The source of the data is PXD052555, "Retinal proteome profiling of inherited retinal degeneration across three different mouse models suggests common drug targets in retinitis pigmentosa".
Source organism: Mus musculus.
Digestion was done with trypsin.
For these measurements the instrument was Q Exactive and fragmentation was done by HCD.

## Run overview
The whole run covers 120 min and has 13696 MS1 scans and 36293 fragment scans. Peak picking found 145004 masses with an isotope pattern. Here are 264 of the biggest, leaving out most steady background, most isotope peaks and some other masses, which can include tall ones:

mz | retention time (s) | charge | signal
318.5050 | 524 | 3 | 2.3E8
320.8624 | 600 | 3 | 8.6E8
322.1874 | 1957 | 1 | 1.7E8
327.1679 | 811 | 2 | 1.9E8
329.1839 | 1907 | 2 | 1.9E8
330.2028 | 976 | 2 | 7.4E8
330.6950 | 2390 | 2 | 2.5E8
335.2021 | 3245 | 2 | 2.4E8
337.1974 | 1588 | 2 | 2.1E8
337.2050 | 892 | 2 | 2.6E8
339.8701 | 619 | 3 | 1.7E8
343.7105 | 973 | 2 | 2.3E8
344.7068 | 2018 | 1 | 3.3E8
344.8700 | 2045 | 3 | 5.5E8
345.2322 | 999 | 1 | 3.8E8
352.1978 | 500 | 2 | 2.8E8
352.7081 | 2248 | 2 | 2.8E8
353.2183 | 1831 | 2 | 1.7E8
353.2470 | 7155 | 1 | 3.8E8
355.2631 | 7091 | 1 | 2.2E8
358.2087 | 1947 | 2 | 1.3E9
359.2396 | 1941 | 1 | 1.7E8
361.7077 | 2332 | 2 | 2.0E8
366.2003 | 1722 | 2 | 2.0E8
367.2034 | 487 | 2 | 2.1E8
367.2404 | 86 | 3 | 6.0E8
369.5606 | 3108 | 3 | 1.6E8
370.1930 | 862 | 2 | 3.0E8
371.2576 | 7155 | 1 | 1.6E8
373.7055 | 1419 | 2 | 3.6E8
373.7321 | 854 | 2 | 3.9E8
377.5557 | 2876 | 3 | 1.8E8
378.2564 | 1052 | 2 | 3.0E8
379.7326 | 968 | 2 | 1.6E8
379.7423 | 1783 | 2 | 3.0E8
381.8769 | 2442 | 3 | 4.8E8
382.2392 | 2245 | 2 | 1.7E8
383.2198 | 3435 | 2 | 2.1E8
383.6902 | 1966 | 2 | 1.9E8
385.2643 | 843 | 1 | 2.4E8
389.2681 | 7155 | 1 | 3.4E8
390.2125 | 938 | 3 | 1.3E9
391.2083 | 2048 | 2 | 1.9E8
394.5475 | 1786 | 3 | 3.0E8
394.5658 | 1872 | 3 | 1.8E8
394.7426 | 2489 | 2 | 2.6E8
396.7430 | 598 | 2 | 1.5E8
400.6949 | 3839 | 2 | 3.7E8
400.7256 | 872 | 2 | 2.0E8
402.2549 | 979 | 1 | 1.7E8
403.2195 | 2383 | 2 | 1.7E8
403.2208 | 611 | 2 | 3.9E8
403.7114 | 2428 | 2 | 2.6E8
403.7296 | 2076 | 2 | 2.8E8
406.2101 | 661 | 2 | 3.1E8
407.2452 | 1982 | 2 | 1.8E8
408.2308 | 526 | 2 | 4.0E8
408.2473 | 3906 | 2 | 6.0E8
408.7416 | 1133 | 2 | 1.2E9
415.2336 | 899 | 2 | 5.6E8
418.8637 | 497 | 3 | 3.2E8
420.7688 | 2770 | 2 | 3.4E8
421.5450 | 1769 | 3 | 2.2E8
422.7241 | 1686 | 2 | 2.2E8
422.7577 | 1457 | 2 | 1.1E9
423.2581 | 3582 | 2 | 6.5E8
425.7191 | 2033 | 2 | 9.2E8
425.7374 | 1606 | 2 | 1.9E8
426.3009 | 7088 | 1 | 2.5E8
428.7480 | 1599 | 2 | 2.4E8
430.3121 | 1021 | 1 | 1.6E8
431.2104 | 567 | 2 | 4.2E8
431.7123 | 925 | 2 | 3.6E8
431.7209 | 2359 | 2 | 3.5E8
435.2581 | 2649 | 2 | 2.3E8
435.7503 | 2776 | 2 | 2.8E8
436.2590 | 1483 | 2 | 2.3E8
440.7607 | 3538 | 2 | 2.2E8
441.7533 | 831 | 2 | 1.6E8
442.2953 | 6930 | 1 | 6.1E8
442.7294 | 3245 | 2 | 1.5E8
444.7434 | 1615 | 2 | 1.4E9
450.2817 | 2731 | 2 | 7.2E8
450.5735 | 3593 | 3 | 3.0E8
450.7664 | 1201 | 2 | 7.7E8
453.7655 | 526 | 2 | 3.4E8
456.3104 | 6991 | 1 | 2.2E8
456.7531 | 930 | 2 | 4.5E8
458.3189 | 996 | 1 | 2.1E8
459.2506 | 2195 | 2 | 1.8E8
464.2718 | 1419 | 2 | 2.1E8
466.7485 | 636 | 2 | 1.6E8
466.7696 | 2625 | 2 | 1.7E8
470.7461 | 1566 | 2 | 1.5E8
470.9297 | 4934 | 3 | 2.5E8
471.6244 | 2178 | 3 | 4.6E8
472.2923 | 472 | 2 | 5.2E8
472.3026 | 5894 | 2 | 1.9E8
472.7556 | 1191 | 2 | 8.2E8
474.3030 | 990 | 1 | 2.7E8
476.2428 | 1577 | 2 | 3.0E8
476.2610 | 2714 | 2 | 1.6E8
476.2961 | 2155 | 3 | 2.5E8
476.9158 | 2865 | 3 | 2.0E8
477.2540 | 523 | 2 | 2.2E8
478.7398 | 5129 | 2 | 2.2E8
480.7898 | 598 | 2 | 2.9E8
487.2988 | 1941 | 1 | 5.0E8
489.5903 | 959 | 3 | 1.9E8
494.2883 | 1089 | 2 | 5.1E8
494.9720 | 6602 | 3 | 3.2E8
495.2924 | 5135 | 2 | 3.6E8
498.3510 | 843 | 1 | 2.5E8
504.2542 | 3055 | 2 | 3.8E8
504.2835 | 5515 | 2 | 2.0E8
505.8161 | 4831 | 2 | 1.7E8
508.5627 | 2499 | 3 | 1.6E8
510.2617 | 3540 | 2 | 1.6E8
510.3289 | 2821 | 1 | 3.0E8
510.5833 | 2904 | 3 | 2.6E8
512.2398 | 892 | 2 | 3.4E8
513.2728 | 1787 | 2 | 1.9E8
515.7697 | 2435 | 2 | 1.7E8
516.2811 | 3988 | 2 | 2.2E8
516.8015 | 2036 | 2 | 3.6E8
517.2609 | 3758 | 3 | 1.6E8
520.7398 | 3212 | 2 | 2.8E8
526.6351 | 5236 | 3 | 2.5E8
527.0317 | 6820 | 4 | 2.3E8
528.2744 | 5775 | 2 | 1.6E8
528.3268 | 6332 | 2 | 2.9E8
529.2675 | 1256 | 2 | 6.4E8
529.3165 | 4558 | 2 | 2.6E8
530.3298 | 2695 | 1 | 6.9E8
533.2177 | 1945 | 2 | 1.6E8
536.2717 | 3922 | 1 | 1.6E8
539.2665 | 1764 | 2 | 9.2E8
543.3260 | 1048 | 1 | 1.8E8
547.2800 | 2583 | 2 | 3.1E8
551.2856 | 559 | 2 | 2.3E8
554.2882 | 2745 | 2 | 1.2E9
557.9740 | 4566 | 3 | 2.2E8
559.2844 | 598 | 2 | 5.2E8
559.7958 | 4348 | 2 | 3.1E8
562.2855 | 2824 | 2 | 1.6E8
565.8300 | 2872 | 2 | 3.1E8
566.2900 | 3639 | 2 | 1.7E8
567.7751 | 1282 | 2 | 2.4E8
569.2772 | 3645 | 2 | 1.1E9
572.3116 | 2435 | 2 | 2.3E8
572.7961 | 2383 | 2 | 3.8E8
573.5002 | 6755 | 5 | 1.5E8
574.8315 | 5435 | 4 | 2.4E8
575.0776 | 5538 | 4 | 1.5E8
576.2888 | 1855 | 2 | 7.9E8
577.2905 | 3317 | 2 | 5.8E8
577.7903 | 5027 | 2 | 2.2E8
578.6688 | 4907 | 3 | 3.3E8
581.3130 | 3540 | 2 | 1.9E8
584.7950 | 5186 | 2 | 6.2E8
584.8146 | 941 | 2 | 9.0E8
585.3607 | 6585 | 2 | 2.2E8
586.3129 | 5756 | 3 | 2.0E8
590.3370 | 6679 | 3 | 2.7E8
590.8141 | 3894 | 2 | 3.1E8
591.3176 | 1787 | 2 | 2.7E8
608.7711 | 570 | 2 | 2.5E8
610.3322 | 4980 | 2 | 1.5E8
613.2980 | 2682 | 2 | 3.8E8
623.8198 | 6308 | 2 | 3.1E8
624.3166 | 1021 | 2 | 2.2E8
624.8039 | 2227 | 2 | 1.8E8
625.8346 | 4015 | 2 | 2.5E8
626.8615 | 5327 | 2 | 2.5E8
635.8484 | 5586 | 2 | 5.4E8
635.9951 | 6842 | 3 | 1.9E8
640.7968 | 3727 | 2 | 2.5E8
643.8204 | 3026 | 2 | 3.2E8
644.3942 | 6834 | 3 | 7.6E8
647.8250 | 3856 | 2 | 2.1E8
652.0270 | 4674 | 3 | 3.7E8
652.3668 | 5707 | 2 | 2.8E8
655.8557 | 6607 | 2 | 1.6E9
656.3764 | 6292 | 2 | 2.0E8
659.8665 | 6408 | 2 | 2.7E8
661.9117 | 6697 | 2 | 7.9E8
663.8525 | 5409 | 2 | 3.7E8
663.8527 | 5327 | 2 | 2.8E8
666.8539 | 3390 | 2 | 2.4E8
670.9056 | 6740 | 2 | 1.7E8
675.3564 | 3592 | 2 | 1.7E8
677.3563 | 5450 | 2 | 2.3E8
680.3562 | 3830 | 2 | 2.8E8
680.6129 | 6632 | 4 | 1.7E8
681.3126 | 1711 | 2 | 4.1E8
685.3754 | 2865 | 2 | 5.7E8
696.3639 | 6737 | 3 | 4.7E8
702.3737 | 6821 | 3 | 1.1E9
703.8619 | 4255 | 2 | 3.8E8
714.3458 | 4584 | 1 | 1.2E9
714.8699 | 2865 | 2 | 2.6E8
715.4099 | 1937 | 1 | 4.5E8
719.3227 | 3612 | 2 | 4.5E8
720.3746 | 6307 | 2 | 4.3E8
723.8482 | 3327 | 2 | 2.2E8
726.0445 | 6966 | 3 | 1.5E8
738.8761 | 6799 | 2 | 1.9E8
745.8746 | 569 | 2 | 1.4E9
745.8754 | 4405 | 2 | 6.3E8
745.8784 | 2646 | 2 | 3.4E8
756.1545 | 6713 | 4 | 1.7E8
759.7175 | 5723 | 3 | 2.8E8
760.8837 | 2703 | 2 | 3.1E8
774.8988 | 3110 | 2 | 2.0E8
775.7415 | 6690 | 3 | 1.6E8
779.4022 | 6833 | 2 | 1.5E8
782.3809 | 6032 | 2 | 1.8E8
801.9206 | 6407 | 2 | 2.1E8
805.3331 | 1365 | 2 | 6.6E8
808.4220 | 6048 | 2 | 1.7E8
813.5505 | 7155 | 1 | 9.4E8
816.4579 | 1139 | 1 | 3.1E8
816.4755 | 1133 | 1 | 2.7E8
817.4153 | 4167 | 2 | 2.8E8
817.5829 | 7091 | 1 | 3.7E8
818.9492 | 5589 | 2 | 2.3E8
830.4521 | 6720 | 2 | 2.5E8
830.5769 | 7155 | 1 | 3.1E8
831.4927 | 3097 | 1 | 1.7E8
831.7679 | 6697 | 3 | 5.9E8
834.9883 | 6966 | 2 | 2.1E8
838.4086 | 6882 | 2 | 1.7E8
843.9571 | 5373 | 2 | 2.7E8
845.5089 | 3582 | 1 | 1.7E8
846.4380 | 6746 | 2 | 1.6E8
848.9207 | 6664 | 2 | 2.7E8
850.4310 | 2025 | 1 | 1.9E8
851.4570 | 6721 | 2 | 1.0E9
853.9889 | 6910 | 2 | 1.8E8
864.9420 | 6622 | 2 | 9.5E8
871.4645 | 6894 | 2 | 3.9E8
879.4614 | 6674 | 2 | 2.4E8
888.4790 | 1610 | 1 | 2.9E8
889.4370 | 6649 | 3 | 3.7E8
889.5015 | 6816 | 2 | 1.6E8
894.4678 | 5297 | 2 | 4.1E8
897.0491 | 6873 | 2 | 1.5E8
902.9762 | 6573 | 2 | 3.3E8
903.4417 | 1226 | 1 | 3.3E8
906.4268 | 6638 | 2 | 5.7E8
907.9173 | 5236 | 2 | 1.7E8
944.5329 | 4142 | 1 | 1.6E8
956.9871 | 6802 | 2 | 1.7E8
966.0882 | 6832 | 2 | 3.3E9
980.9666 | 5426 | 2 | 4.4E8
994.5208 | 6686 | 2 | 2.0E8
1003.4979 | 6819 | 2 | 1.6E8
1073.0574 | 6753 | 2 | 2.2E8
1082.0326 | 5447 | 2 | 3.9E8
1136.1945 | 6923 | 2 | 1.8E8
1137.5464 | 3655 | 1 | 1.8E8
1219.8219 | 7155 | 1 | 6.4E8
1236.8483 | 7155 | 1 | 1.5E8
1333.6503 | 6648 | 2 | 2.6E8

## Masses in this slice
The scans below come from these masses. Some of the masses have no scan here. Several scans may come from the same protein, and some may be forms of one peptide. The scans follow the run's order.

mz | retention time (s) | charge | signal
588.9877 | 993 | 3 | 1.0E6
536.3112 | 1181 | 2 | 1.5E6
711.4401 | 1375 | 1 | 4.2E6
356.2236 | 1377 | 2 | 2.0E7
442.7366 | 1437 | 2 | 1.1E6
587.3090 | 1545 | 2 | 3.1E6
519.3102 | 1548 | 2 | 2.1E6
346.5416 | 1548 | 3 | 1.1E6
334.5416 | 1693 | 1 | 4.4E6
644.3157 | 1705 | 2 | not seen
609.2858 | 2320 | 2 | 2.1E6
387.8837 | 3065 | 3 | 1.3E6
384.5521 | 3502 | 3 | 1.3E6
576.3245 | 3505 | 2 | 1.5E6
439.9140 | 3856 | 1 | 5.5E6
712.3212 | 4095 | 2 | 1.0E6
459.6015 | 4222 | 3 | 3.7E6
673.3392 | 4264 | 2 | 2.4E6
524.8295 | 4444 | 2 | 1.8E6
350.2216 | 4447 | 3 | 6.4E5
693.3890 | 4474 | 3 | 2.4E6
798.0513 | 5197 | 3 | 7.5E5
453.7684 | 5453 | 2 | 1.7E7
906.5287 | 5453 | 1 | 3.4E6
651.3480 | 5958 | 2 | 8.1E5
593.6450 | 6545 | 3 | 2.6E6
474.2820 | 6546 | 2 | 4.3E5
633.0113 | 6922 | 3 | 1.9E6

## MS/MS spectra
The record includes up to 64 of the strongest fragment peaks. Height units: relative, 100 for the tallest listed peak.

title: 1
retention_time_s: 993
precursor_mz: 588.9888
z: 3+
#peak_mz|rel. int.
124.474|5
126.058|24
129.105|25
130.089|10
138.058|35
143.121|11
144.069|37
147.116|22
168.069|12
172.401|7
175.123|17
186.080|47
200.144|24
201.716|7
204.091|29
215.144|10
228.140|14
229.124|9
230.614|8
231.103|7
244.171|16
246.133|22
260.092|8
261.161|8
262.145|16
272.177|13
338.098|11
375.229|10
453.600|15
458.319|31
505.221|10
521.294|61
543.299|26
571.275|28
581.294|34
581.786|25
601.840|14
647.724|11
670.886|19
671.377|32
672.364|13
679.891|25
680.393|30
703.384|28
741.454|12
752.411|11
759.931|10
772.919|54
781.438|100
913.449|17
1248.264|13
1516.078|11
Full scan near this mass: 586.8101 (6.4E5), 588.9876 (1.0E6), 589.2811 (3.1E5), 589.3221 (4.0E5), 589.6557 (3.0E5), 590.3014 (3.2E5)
Best hit: no reliable match

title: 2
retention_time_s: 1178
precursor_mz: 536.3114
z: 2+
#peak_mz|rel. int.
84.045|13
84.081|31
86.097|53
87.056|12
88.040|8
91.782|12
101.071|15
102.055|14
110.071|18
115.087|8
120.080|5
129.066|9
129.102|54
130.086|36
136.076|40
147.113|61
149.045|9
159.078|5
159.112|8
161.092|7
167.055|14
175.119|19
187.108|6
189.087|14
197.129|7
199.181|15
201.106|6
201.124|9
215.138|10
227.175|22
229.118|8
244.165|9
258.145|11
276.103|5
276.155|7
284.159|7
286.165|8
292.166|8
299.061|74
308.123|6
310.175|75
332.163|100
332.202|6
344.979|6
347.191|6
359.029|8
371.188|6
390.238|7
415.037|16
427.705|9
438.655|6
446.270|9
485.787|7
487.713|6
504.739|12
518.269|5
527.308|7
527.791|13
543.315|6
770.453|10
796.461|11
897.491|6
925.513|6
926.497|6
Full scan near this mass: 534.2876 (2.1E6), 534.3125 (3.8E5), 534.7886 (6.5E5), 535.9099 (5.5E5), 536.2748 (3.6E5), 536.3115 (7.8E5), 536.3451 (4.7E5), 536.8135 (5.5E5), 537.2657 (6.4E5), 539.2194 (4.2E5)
Best hit: TSLARPVAEK
Confidence in the match: very strong
Source protein: Protein FAM114A2 (Fam114a2, Q8VE88)
Explained peaks:
84.045: imm(E-H2O)
84.081: imm(K-NH3)
86.097: imm(L/I)
102.055: imm(E)
129.102: y1-H2O
130.086: y1-NH3
147.113: y1
161.092: a2
189.087: b2
258.145: y2-H2O
276.155: y2
284.159: b3-H2O
347.191: y3
485.787: y9++
527.308: precursor-H2O++
527.791: precursor-NH3++
543.315: y5
770.453: y7
796.461: b8
925.513: b9

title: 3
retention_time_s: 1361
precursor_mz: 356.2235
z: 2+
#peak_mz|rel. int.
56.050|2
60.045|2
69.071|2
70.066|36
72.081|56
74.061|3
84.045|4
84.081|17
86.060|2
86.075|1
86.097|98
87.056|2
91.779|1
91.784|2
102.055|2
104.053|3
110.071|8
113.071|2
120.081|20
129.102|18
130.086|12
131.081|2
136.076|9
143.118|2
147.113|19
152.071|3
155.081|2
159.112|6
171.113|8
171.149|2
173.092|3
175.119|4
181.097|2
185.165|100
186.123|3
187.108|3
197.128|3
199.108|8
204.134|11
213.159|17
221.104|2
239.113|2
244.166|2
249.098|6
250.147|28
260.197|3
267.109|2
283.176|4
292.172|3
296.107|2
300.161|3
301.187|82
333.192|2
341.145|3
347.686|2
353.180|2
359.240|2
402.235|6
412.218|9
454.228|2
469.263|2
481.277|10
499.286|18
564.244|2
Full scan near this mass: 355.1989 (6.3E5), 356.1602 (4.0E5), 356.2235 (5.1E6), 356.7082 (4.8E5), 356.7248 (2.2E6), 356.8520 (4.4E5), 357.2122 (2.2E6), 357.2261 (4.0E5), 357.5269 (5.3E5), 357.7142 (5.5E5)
Best hit: VIPTPGK
Confidence in the match: very strong
Source protein: Nucleolin (Ncl, P09405) (or a close relative)
Explained peaks:
70.066: imm(P)
72.081: imm(V)
74.061: imm(T)
84.081: imm(K-NH3)
86.097: imm(L/I)
129.102: y1-H2O
130.086: y1-NH3
147.113: y1
155.081: int. PG
171.113: int. PT-CO
181.097: int. PT-H2O
185.165: a2
186.123: y2-H2O
187.108: y2-NH3
199.108: int. PT
204.134: y2
213.159: b2
250.147: y5++
283.176: y3-H2O
301.187: y3
353.180: int. PTPG
402.235: y4
481.277: y5-H2O
499.286: y5

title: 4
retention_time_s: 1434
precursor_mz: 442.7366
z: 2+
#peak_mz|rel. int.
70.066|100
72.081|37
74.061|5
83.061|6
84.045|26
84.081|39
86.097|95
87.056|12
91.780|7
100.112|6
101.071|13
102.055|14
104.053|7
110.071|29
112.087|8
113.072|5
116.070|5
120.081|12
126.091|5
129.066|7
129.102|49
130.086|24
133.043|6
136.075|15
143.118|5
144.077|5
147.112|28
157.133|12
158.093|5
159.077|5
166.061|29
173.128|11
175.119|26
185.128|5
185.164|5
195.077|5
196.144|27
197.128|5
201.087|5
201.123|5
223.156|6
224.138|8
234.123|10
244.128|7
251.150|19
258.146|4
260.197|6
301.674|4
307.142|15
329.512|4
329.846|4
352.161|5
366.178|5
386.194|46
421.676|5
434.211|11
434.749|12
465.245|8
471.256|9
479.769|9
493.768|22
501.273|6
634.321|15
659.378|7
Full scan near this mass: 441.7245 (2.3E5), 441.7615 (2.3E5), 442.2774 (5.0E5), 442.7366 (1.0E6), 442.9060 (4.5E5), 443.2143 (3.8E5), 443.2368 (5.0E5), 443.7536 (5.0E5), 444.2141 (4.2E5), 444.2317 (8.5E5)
Best hit: IHDVLC[Carbamidomethyl]K
Confidence in the match: strong
Source protein: Leucine-rich PPR motif-containing protein, mitochondrial (Lrpprc, Q6PB66)
Explained peaks:
72.081: imm(V)
84.081: imm(K-NH3)
86.097: imm(L/I)
110.071: imm(H)
129.102: y1-H2O
130.086: y1-NH3
133.043: imm(C(cam))
147.112: y1
223.156: a2
251.150: b2
307.142: y2
352.161: int. HDV
366.178: b3
386.194: y6++
465.245: b4
634.321: y5

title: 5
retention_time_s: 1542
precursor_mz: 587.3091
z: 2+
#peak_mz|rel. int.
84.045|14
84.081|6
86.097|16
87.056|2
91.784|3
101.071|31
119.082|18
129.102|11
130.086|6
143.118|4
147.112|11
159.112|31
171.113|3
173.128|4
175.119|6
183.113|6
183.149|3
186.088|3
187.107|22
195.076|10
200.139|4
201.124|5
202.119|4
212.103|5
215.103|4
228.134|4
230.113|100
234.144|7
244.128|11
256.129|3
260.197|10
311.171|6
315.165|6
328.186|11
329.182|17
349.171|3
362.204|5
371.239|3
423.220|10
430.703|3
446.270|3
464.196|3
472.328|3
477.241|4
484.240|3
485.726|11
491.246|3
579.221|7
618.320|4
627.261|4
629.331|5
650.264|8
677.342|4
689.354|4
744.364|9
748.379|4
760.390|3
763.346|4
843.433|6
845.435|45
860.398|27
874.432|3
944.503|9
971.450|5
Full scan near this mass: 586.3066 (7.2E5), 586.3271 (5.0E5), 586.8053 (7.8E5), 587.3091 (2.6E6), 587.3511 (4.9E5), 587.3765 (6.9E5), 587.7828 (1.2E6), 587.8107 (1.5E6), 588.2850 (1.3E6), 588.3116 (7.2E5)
Best hit: TQVPASVESQK
Confidence in the match: very strong
Source protein: BBSome complex member BBS4 (Bbs4, Q8C1Z7)
Explained peaks:
84.045: imm(E-H2O)
84.081: imm(K-NH3)
101.071: imm(Q)
129.102: y1-H2O
130.086: y1-NH3
147.112: y1
202.119: a2
212.103: b2-H2O
230.113: b2
256.129: int. PAS
311.171: b3-H2O
329.182: b3
362.204: y3
423.220: y8++
484.240: int. PASVE
491.246: y4
677.342: y6
748.379: y7
845.435: y8
944.503: y9

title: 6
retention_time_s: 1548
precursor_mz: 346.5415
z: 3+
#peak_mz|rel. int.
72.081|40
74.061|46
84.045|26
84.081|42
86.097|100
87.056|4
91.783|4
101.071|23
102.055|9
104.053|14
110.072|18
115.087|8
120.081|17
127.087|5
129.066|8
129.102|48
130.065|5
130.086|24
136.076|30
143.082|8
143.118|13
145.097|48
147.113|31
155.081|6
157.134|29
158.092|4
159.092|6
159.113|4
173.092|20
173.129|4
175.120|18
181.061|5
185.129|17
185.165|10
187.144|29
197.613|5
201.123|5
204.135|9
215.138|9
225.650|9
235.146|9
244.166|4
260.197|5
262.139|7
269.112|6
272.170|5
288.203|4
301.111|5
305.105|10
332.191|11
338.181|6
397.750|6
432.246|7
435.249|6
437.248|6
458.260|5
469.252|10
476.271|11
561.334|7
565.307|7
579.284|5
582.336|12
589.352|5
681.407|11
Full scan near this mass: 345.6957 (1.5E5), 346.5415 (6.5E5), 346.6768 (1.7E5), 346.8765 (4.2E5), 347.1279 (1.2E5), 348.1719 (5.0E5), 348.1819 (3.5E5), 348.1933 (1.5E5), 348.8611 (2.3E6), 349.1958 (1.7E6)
Best hit: TAALVLHGQK
Confidence in the match: very strong
Source protein: Protein FAM114A2 (Fam114a2, Q8VE88)
Explained peaks:
72.081: imm(V)
74.061: y1++
84.045: imm(Q-NH3)
84.081: imm(K-NH3)
86.097: imm(L/I)
101.071: imm(Q)
110.072: imm(H)
115.087: int. AA-CO
129.102: y1-H2O
130.086: y1-NH3
143.082: int. AA
145.097: a2
147.113: y1
155.081: b2-H2O
157.134: int. AL-CO
173.092: b2
185.129: int. AL
332.191: y3
397.750: y7++
437.248: b9-H2O++
469.252: y4
565.307: y5-NH3
582.336: y5
681.407: y6

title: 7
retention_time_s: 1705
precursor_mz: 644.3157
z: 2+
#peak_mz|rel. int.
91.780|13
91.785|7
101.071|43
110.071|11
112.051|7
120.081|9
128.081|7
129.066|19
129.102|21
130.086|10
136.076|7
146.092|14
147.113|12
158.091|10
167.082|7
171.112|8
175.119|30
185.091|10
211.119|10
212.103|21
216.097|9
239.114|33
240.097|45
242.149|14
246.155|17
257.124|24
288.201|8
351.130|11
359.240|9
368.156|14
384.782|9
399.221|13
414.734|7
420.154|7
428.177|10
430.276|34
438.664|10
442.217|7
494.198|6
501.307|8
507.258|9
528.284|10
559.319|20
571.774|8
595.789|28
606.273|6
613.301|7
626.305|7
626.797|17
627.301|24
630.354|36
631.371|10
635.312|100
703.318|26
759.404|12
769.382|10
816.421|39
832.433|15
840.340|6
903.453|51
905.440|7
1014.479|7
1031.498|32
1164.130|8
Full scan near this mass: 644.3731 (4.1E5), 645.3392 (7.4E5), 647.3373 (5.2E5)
Best hit: QQQSGEAEALAR
Confidence in the match: very strong
Source protein: Nuclear receptor ROR-beta (Rorb, Q8R1B8)
Explained peaks:
101.071: a1
158.091: y1-NH3
175.119: y1
216.097: int. QS
239.114: b2-H2O
240.097: b2-NH3
246.155: y2
257.124: b2
359.240: y3
368.156: b3-NH3
430.276: y4
507.258: y10-H2O++
559.319: y5
571.774: y11-NH3++
630.354: y6
635.312: precursor-H2O++
759.404: y7
816.421: y8
840.340: b8-H2O
903.453: y9
1014.479: y10-NH3

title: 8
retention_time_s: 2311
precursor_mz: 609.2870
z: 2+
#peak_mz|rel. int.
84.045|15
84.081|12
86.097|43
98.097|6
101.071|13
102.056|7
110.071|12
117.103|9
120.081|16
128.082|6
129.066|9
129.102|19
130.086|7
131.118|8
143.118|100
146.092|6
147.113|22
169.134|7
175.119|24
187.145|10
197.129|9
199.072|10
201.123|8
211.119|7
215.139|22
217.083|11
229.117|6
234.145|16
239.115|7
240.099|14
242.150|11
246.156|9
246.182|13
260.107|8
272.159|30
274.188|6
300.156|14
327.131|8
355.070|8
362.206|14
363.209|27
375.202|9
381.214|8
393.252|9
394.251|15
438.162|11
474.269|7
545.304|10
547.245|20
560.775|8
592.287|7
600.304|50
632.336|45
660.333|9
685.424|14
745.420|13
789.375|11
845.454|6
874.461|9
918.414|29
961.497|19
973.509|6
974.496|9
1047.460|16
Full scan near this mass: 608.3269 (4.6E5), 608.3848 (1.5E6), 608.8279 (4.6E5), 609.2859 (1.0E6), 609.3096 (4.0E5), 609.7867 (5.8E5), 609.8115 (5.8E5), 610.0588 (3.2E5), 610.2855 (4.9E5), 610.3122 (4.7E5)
Best hit: [Carbamidomethyl]-IEEELGDEAR
Confidence in the match: strong
Source protein: Gamma-enolase (Eno2, P17183)
Explained peaks:
84.045: imm(E-H2O)
86.097: imm(L/I)
102.056: imm(E)
143.118: a1
175.119: y1
246.156: y2
272.159: a2
300.156: b2
375.202: y3
547.245: y5
660.333: y6
789.375: y7
918.414: y8
1047.460: y9

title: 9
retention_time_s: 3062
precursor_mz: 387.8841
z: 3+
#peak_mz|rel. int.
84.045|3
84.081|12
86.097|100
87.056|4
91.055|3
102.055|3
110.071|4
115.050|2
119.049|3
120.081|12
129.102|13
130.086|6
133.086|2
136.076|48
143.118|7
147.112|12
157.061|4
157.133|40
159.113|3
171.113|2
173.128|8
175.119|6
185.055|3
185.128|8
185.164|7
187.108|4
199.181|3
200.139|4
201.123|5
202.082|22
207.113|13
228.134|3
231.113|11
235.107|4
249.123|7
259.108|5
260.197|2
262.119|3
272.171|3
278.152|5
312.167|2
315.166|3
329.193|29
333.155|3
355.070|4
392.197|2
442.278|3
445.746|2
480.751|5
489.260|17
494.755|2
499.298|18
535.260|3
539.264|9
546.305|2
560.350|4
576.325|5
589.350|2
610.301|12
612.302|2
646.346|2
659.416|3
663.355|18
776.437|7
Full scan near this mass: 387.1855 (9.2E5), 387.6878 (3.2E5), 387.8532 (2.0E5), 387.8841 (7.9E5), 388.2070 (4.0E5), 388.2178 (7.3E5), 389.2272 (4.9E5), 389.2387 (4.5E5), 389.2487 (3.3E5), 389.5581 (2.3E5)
Best hit: ALSNLSSRWK
Confidence in the match: very strong
Source protein: Phosphatidate cytidylyltransferase 2 (Cds2, Q99L43)
Explained peaks:
84.081: imm(K-NH3)
86.097: imm(L/I)
87.056: imm(N)
129.102: y1-H2O
130.086: y1-NH3
147.112: y1
157.133: a2
185.128: b2
315.166: int. LSN
445.746: y7++
480.751: y8-NH3++
489.260: y8++
576.325: y4
663.355: y5
776.437: y6

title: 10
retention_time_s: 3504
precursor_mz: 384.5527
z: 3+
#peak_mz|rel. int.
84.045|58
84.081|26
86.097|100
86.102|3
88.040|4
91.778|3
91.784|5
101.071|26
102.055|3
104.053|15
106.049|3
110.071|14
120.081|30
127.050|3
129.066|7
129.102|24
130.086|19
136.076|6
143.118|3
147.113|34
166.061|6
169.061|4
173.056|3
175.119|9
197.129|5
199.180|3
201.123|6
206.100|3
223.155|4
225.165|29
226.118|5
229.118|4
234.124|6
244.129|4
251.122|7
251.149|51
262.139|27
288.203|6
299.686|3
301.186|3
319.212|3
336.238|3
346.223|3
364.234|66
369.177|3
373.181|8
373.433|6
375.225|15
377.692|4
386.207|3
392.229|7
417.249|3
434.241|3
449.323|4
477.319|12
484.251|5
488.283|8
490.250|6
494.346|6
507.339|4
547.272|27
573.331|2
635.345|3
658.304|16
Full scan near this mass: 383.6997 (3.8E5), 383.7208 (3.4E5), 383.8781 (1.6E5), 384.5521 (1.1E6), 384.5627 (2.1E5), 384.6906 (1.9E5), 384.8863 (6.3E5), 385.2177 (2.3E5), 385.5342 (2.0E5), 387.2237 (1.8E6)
Best hit: IHLLQGDLDK
Confidence in the match: very strong
Source protein: BBSome complex member BBS4 (Bbs4, Q8C1Z7)
Explained peaks:
84.045: imm(Q-NH3)
84.081: imm(K-NH3)
86.097: imm(L/I)
88.040: imm(D)
101.071: imm(Q)
110.071: imm(H)
129.102: y1-H2O
130.086: y1-NH3
147.113: y1
173.056: int. GD
201.123: int. DL-CO
223.155: a2
229.118: int. DL
244.129: y2-H2O
251.149: b2
262.139: y2
336.238: a3
346.223: b3-H2O
364.234: b3
375.225: y3
449.323: a4
477.319: b4
490.250: y4
547.272: y5
658.304: y6-NH3

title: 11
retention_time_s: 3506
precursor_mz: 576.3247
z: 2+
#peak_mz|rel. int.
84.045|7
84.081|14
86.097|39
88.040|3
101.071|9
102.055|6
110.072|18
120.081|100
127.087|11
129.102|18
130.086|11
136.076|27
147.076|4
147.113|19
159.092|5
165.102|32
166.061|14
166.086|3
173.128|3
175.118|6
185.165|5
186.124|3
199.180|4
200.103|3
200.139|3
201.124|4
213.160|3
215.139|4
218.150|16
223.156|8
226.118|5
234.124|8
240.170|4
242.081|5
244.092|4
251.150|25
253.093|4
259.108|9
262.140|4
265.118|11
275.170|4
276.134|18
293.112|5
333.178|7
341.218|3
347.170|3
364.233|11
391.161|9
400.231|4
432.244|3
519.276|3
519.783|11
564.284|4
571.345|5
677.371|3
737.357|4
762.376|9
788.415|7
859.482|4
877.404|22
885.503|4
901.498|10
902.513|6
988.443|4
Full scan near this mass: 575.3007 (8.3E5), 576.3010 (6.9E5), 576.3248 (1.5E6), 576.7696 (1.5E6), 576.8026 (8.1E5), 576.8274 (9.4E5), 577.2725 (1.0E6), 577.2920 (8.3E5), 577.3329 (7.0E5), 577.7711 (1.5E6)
Same neutral mass as scan 10, in a different charge state and at about the same time. Recurring here: that scan's b2, b3, y1 and y2.
Best hit: IHLLQGDLDK
Confidence in the match: very strong
Source protein: BBSome complex member BBS4 (Bbs4, Q8C1Z7)
Explained peaks:
84.045: imm(Q-NH3)
84.081: imm(K-NH3)
86.097: imm(L/I)
88.040: imm(D)
101.071: imm(Q)
110.072: imm(H)
129.102: y1-H2O
130.086: y1-NH3
147.113: y1
223.156: a2
251.150: b2
262.140: y2
364.233: b3
519.783: y9++
788.415: y7
901.498: y8
Probably co-isolated: FQDWGSVDAK (2+, m/z 576.77): y2 218.150, b2 276.134, y3 333.178, b3 391.161, y4 432.244, y5 519.276, y7 762.376, y8 877.404

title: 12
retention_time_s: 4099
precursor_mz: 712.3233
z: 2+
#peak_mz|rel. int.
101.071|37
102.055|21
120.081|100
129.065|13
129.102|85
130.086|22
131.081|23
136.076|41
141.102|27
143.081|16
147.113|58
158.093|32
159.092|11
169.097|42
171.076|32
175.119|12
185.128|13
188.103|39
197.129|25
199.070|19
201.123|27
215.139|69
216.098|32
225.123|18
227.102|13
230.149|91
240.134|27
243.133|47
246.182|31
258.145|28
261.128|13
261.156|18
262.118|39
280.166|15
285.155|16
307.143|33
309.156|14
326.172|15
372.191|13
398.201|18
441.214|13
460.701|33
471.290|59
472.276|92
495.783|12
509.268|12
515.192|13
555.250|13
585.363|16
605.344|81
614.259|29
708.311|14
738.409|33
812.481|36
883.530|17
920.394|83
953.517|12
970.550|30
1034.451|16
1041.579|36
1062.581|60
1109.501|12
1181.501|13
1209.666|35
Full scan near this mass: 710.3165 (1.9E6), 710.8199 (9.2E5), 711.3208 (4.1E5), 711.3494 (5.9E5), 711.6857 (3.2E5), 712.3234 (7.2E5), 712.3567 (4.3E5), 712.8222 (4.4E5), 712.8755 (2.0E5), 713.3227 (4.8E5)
Best hit: ELFNPDC[Carbamidomethyl]AAVC[Carbamidomethyl]K
Confidence in the match: very strong
Source protein: Nuclear receptor ROR-beta (Rorb, Q8R1B8)
Explained peaks:
102.055: a1
120.081: imm(F)
129.102: y1-H2O
130.086: y1-NH3
147.113: y1
215.139: a2
225.123: b2-H2O
243.133: b2
307.143: y2
372.191: b3-H2O
460.701: y8++
515.192: int. PDC[Carbamidomethyl]AA
614.259: int. PDC[Carbamidomethyl]AAV
708.311: y6
920.394: y8
1181.501: y10

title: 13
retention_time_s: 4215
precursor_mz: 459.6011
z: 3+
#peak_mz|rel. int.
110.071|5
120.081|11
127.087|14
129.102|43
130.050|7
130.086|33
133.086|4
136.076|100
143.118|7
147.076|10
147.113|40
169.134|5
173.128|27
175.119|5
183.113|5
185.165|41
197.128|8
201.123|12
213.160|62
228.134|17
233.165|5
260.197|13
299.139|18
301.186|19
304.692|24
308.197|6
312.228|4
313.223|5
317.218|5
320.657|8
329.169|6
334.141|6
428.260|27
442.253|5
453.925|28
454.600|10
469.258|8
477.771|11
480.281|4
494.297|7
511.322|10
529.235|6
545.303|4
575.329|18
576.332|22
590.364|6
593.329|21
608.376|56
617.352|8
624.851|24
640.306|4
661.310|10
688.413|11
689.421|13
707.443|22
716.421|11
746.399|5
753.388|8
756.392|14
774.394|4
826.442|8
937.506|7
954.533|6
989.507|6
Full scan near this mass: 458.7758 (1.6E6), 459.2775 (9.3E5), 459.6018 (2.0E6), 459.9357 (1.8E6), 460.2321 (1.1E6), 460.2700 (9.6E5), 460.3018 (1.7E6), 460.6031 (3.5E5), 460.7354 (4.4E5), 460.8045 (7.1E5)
Best hit: KGERADLIAYLK
Confidence in the match: very strong
Source protein: Cytochrome c, somatic (Cycs, P62897)
Explained peaks:
129.102: y1-H2O
130.086: y1-NH3
136.076: imm(Y)
147.113: y1
260.197: y2
320.657: b6-NH3++
329.169: b6++
442.253: b8++
453.925: precursor-NH3+++
469.258: b9-NH3++
477.771: b9++
494.297: y4
624.851: y11++
640.306: b6-NH3
753.388: b7-NH3
937.506: b9-NH3
954.533: b9
Probably co-isolated: IVVPPLPGK (2+, m/z 460.30): b2 213.160, y3 301.186, b3 312.228, y5 511.322, y6 608.376, y7 707.443

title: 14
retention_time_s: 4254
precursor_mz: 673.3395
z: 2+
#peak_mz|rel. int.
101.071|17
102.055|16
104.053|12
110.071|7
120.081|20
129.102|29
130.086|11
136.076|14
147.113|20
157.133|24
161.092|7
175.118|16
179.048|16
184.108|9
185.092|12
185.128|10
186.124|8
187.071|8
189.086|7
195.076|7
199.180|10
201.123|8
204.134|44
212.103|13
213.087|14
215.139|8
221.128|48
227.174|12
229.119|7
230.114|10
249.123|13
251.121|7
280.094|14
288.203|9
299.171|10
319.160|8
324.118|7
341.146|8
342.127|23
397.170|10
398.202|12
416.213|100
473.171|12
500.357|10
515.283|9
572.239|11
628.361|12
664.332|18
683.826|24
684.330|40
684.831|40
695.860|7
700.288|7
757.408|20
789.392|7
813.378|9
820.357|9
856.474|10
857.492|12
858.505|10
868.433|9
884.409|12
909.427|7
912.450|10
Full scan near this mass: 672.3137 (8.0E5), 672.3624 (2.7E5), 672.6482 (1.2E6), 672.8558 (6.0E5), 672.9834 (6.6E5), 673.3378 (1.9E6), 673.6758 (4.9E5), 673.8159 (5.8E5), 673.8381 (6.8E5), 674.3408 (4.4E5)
Best hit: QTEMVELVPN[Deamidated]GK
Confidence in the match: very strong
Source protein: Sodium-coupled neutral amino acid transporter 3 (Slc38a3, Q9DCP2)
Explained peaks:
101.071: a1
102.055: imm(E)
104.053: imm(M)
129.102: y1-H2O
130.086: y1-NH3
147.113: y1
186.124: y2-H2O
201.123: int. VE-CO
204.134: y2
212.103: b2-H2O
213.087: b2-NH3
229.119: int. VE
230.114: b2
319.160: y3
341.146: b3-H2O
342.127: b3-NH3
398.202: y4-H2O
416.213: y4
473.171: b4-NH3
515.283: y5
572.239: b5-NH3
628.361: y6
664.332: precursor-H2O++
757.408: y7
813.378: b7-H2O
856.474: y8
912.450: b8-H2O

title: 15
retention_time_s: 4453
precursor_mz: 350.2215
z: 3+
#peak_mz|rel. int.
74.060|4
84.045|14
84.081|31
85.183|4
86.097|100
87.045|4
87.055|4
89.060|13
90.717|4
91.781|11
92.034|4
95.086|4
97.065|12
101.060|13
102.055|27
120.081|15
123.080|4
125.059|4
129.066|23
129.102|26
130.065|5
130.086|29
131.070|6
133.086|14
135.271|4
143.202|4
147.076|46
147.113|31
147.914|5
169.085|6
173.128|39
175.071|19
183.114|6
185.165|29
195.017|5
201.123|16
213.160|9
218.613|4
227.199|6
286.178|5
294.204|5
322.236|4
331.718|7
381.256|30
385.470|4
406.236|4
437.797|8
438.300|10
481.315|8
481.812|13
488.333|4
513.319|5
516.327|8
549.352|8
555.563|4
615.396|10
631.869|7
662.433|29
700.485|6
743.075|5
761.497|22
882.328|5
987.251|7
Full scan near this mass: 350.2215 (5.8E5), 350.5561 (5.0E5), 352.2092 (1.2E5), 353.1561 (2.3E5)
Best hit: SSLVLRFVK
Confidence in the match: very strong
Source protein: GTP-binding protein Di-Ras2 (Diras2, Q5PR73) (or a close relative)
Explained peaks:
74.060: y1++
84.081: imm(K-NH3)
86.097: imm(L/I)
120.081: imm(F)
129.102: y1-H2O
130.086: y1-NH3
147.076: a2
147.113: y1
173.128: int. SL-CO
175.071: b2
183.114: int. SL-H2O
185.165: int. LV-CO
201.123: int. SL
213.160: int. LV
331.718: y5++
381.256: y6++
437.797: y7++
481.315: y8++
516.327: int. VLRF
549.352: y4
662.433: y5
761.497: y6

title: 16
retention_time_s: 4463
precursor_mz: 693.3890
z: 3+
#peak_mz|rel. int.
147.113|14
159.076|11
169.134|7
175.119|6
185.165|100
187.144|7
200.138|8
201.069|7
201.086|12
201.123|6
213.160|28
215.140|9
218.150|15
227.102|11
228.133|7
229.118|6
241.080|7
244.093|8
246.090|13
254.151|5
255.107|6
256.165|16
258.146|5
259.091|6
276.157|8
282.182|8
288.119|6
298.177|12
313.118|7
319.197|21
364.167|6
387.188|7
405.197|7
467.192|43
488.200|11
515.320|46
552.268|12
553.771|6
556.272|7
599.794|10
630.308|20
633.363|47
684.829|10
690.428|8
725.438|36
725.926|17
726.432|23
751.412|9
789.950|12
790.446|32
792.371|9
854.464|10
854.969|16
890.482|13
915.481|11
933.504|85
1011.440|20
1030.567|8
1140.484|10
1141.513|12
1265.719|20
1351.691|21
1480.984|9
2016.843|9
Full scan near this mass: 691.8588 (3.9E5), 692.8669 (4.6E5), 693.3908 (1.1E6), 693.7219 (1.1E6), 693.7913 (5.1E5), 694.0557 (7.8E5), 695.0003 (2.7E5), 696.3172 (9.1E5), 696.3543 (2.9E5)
Best hit: VISAEEALPGRTEPIPVTAK
Confidence in the match: strong
Source protein: Mitochondrial peptide methionine sulfoxide reductase (Msra, Q9D6Y7)
Explained peaks:
147.113: y1
159.076: int. SA
185.165: a2
200.138: y2-H2O
201.086: int. AE
201.123: y2-NH3
213.160: b2
218.150: y2
227.102: int. EP
241.080: int. EE-H2O
259.091: int. EE
282.182: b3-H2O
288.119: int. SAE
298.177: int. PVT
319.197: y3
515.320: y5
633.363: y12++
789.950: y15++
854.464: y16++
854.969: y16++ 13C
933.504: y18++
1265.719: y12

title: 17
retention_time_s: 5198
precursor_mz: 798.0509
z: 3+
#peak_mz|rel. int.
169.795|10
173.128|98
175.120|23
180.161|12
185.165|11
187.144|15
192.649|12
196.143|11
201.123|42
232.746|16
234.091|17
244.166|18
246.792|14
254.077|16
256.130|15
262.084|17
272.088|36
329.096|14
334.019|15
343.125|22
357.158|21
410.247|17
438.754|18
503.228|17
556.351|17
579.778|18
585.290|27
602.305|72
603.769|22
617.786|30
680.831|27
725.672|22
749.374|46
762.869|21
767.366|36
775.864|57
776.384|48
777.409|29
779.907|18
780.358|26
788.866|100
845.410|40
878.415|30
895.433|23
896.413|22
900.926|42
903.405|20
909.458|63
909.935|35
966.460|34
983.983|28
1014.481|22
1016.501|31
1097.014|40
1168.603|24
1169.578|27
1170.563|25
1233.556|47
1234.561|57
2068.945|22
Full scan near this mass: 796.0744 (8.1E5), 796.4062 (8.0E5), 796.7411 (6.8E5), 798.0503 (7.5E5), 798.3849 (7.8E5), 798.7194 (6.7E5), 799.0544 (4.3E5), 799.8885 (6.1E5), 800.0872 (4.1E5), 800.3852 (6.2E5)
Best hit: SIC[Carbamidomethyl]TLQITDTTGSHQFPAMQR
Confidence in the match: very strong
Source protein: GTP-binding protein Di-Ras2 (Diras2, Q5PR73)
Explained peaks:
173.128: a2
175.120: y1
201.123: b2
503.228: int. C[Carbamidomethyl]TLQ
579.778: y10++
585.290: y5-NH3
602.305: y5
680.831: y12++
749.374: y6
780.358: y14-NH3++
788.866: y14++
845.410: y15++
900.926: y16-NH3++
1014.481: y8
1016.501: y18++

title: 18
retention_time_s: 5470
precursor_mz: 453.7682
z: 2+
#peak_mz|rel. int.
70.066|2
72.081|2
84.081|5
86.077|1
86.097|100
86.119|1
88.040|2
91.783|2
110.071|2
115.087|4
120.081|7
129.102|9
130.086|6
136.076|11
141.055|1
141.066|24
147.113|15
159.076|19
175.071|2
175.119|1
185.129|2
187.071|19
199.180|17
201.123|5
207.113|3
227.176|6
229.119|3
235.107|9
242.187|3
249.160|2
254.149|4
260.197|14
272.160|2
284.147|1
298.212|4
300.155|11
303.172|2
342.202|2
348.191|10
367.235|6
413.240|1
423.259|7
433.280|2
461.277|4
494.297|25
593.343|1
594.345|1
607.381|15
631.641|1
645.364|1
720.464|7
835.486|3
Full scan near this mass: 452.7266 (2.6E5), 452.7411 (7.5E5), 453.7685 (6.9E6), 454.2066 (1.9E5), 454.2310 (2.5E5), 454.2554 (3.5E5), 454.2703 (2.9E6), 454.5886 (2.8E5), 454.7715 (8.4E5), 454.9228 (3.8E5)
Compared with scan 13, the neutral mass is about 470.26 Da lighter. Shared peaks include that scan's y1, y2 and y4.
Best hit: ADLIAYLK
Confidence in the match: very strong
Source protein: Cytochrome c, somatic (Cycs, P62897)
Explained peaks:
84.081: imm(K-NH3)
86.097: imm(L/I)
88.040: imm(D)
129.102: y1-H2O
130.086: y1-NH3
136.076: imm(Y)
147.113: y1
159.076: a2
185.129: int. IA
187.071: b2
199.180: int. LI-CO
201.123: int. DL-CO
207.113: int. AY-CO
227.176: int. LI
229.119: int. DL
235.107: int. AY
242.187: y2-H2O
260.197: y2
272.160: a3
298.212: int. LIA
300.155: b3
342.202: int. DLI
348.191: int. IAY
413.240: b4
423.259: y3
461.277: int. LIAY
494.297: y4
607.381: y5
720.464: y6
835.486: y7

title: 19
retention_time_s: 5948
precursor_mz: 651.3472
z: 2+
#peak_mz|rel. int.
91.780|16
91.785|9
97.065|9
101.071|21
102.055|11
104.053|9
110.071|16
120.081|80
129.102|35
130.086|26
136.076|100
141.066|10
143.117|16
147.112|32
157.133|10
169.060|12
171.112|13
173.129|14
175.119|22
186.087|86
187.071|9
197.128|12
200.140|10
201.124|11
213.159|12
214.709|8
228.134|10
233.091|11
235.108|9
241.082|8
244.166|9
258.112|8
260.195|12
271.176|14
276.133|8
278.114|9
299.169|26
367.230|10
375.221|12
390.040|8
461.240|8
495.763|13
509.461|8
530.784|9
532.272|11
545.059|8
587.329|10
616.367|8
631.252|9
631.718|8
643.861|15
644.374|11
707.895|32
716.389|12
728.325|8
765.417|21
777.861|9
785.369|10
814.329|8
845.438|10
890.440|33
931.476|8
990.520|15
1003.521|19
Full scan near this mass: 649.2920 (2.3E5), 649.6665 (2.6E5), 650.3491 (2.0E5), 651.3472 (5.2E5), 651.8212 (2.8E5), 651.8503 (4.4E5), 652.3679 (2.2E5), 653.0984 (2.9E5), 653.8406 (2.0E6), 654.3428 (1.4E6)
Best hit: ANIINC[Carbamidomethyl]LQDLK
Confidence in the match: very strong
Source protein: Damage-control phosphatase ARMT1 (Armt1, A6H630)
Explained peaks:
101.071: imm(Q)
129.102: y1-H2O
130.086: y1-NH3
147.112: y1
169.060: b2-NH3
186.087: b2
260.195: y2
271.176: a3
299.169: b3
375.221: y3
616.367: y5
890.440: y7
1003.521: y8

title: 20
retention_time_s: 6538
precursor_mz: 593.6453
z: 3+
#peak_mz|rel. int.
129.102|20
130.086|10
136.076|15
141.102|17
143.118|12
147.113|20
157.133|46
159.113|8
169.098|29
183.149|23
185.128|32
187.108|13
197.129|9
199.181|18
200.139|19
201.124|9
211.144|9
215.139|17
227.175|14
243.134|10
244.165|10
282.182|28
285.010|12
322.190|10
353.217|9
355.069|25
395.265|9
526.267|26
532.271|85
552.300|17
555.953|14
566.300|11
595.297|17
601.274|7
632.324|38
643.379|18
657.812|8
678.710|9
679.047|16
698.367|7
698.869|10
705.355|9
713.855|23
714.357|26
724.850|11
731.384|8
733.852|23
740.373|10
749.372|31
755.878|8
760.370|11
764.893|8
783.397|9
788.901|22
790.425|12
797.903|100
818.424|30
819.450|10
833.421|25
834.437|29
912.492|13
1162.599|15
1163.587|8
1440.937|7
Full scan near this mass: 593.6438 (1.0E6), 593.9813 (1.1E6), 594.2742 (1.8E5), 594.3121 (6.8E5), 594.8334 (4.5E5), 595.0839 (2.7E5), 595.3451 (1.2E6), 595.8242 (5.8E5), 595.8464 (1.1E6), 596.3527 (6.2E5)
Best hit: unassigned

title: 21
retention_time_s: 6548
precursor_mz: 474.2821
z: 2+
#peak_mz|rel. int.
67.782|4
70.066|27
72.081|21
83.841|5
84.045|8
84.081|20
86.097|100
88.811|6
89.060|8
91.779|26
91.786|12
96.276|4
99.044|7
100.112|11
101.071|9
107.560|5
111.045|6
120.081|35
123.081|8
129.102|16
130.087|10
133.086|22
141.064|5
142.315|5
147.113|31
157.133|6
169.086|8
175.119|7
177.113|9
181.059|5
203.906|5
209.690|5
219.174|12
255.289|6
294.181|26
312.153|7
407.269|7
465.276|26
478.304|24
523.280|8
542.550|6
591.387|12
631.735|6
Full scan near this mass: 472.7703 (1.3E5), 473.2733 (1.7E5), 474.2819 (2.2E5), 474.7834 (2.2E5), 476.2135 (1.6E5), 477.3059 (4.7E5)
Best hit: QDILAIFK
Confidence in the match: strong
Source protein: ADP-ribosylation factor GTPase-activating protein 3 (Arfgap3, Q9D8S3)
Explained peaks:
84.045: imm(Q-NH3)
84.081: imm(K-NH3)
86.097: imm(L/I)
101.071: a1
120.081: imm(F)
129.102: y1-H2O
130.087: y1-NH3
147.113: y1
294.181: y2
407.269: y3
465.276: precursor-H2O++
478.304: y4
523.280: b5-H2O
591.387: y5

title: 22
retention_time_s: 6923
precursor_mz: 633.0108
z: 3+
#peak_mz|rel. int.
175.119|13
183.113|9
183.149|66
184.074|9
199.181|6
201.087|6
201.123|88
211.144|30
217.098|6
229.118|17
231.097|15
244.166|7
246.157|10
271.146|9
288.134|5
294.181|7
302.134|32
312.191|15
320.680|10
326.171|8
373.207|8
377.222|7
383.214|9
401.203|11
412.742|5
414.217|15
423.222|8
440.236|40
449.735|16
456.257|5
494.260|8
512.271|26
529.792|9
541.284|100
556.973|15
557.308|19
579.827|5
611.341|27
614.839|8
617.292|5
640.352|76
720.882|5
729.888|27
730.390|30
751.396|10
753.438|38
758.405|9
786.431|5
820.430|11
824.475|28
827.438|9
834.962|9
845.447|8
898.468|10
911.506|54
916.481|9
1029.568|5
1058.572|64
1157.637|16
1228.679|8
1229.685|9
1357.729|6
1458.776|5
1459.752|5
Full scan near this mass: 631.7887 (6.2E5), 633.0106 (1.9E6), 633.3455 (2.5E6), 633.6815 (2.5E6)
Best hit: DLPITEAVFSALVTGHAR
Confidence in the match: very strong
Source protein: Leucine-rich PPR motif-containing protein, mitochondrial (Lrpprc, Q6PB66)
Explained peaks:
175.119: y1
183.149: int. LP-CO
201.087: int. EA
201.123: a2
211.144: int. LP
229.118: b2
231.097: int. TE
246.157: y2
271.146: y5++
294.181: int. PIT-H2O
302.134: int. TEA
312.191: int. PIT
320.680: y6++
326.171: b3
377.222: y7++
383.214: y3
401.203: int. TEAV
412.742: y8++
440.236: y4
456.257: y9++
512.271: int. PITEA
529.792: y10++
541.284: y5
556.973: y16+++
557.308: y16+++ 13C
611.341: int. PITEAV
614.839: y12++
640.352: y6
720.882: y14-H2O++
729.888: y14++
730.390: y14++ 13C
753.438: y7
786.431: y15++
824.475: y8
834.962: y16++
911.506: y9
1058.572: y10
1157.637: y11
1228.679: y12
1229.685: y12 13C
1357.729: y13
1458.776: y14

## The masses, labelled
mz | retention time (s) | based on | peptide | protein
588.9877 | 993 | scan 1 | unlabelled | -
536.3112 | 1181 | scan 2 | TSLARPVAEK | Fam114a2
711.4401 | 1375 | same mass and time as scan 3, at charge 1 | VIPTPGK | Ncl (or a close relative)
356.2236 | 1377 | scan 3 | VIPTPGK | Ncl (or a close relative)
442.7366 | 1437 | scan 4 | IHDVLC[Carbamidomethyl]K | Lrpprc
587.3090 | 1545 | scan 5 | TQVPASVESQK | Bbs4
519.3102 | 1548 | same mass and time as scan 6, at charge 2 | TAALVLHGQK | Fam114a2
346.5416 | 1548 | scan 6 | TAALVLHGQK | Fam114a2
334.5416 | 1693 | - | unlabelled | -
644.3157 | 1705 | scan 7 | QQQSGEAEALAR | Rorb
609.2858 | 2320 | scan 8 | [Carbamidomethyl]-IEEELGDEAR | Eno2
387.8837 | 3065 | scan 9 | ALSNLSSRWK | Cds2
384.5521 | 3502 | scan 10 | IHLLQGDLDK | Bbs4
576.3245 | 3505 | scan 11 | IHLLQGDLDK | Bbs4
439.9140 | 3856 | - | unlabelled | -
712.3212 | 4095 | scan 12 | ELFNPDC[Carbamidomethyl]AAVC[Carbamidomethyl]K | Rorb
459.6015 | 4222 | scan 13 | KGERADLIAYLK | Cycs
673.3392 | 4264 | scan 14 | QTEMVELVPN[Deamidated]GK | Slc38a3
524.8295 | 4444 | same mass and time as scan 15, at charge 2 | SSLVLRFVK | Diras2 (or a close relative)
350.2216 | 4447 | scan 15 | SSLVLRFVK | Diras2 (or a close relative)
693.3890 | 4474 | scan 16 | VISAEEALPGRTEPIPVTAK | Msra
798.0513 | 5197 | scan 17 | SIC[Carbamidomethyl]TLQITDTTGSHQFPAMQR | Diras2
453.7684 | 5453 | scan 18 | ADLIAYLK | Cycs
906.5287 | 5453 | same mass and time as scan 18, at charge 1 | ADLIAYLK | Cycs
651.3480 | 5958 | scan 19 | ANIINC[Carbamidomethyl]LQDLK | Armt1
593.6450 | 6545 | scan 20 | unlabelled | -
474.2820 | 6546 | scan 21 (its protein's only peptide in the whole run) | QDILAIFK | Arfgap3 (rests on one peptide)
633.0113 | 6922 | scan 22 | DLPITEAVFSALVTGHAR | Lrpprc

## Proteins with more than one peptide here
- Scans 2 and 6: 2 peptides of Protein FAM114A2 (Fam114a2, Q8VE88). These scans cover residues 338-347 and 392-401 of its 497 residues.
- Scans 4 and 22: 2 peptides of Leucine-rich PPR motif-containing protein, mitochondrial (Lrpprc, Q6PB66). These scans cover residues 226-243 and 857-863 of its 1392 residues.
- Scans 5, 10 and 11: 2 peptides of BBSome complex member BBS4 (Bbs4, Q8C1Z7). These scans cover residues 10-20 and 177-186 of its 520 residues.
- Scans 7 and 12: 2 peptides of Nuclear receptor ROR-beta (Rorb, Q8R1B8). These scans cover residues 120-131 and 459-470 of its 470 residues.
- Scans 13 and 18: 2 peptides of Cytochrome c, somatic (Cycs, P62897). These scans cover residues 89-100 of its 105 residues.
- Scans 15 and 17: 2 peptides of GTP-binding protein Di-Ras2 (Diras2, Q5PR73). These scans cover residues 21-29 and 53-73 of its 199 residues. 1 of the peptides could also come from a close relative.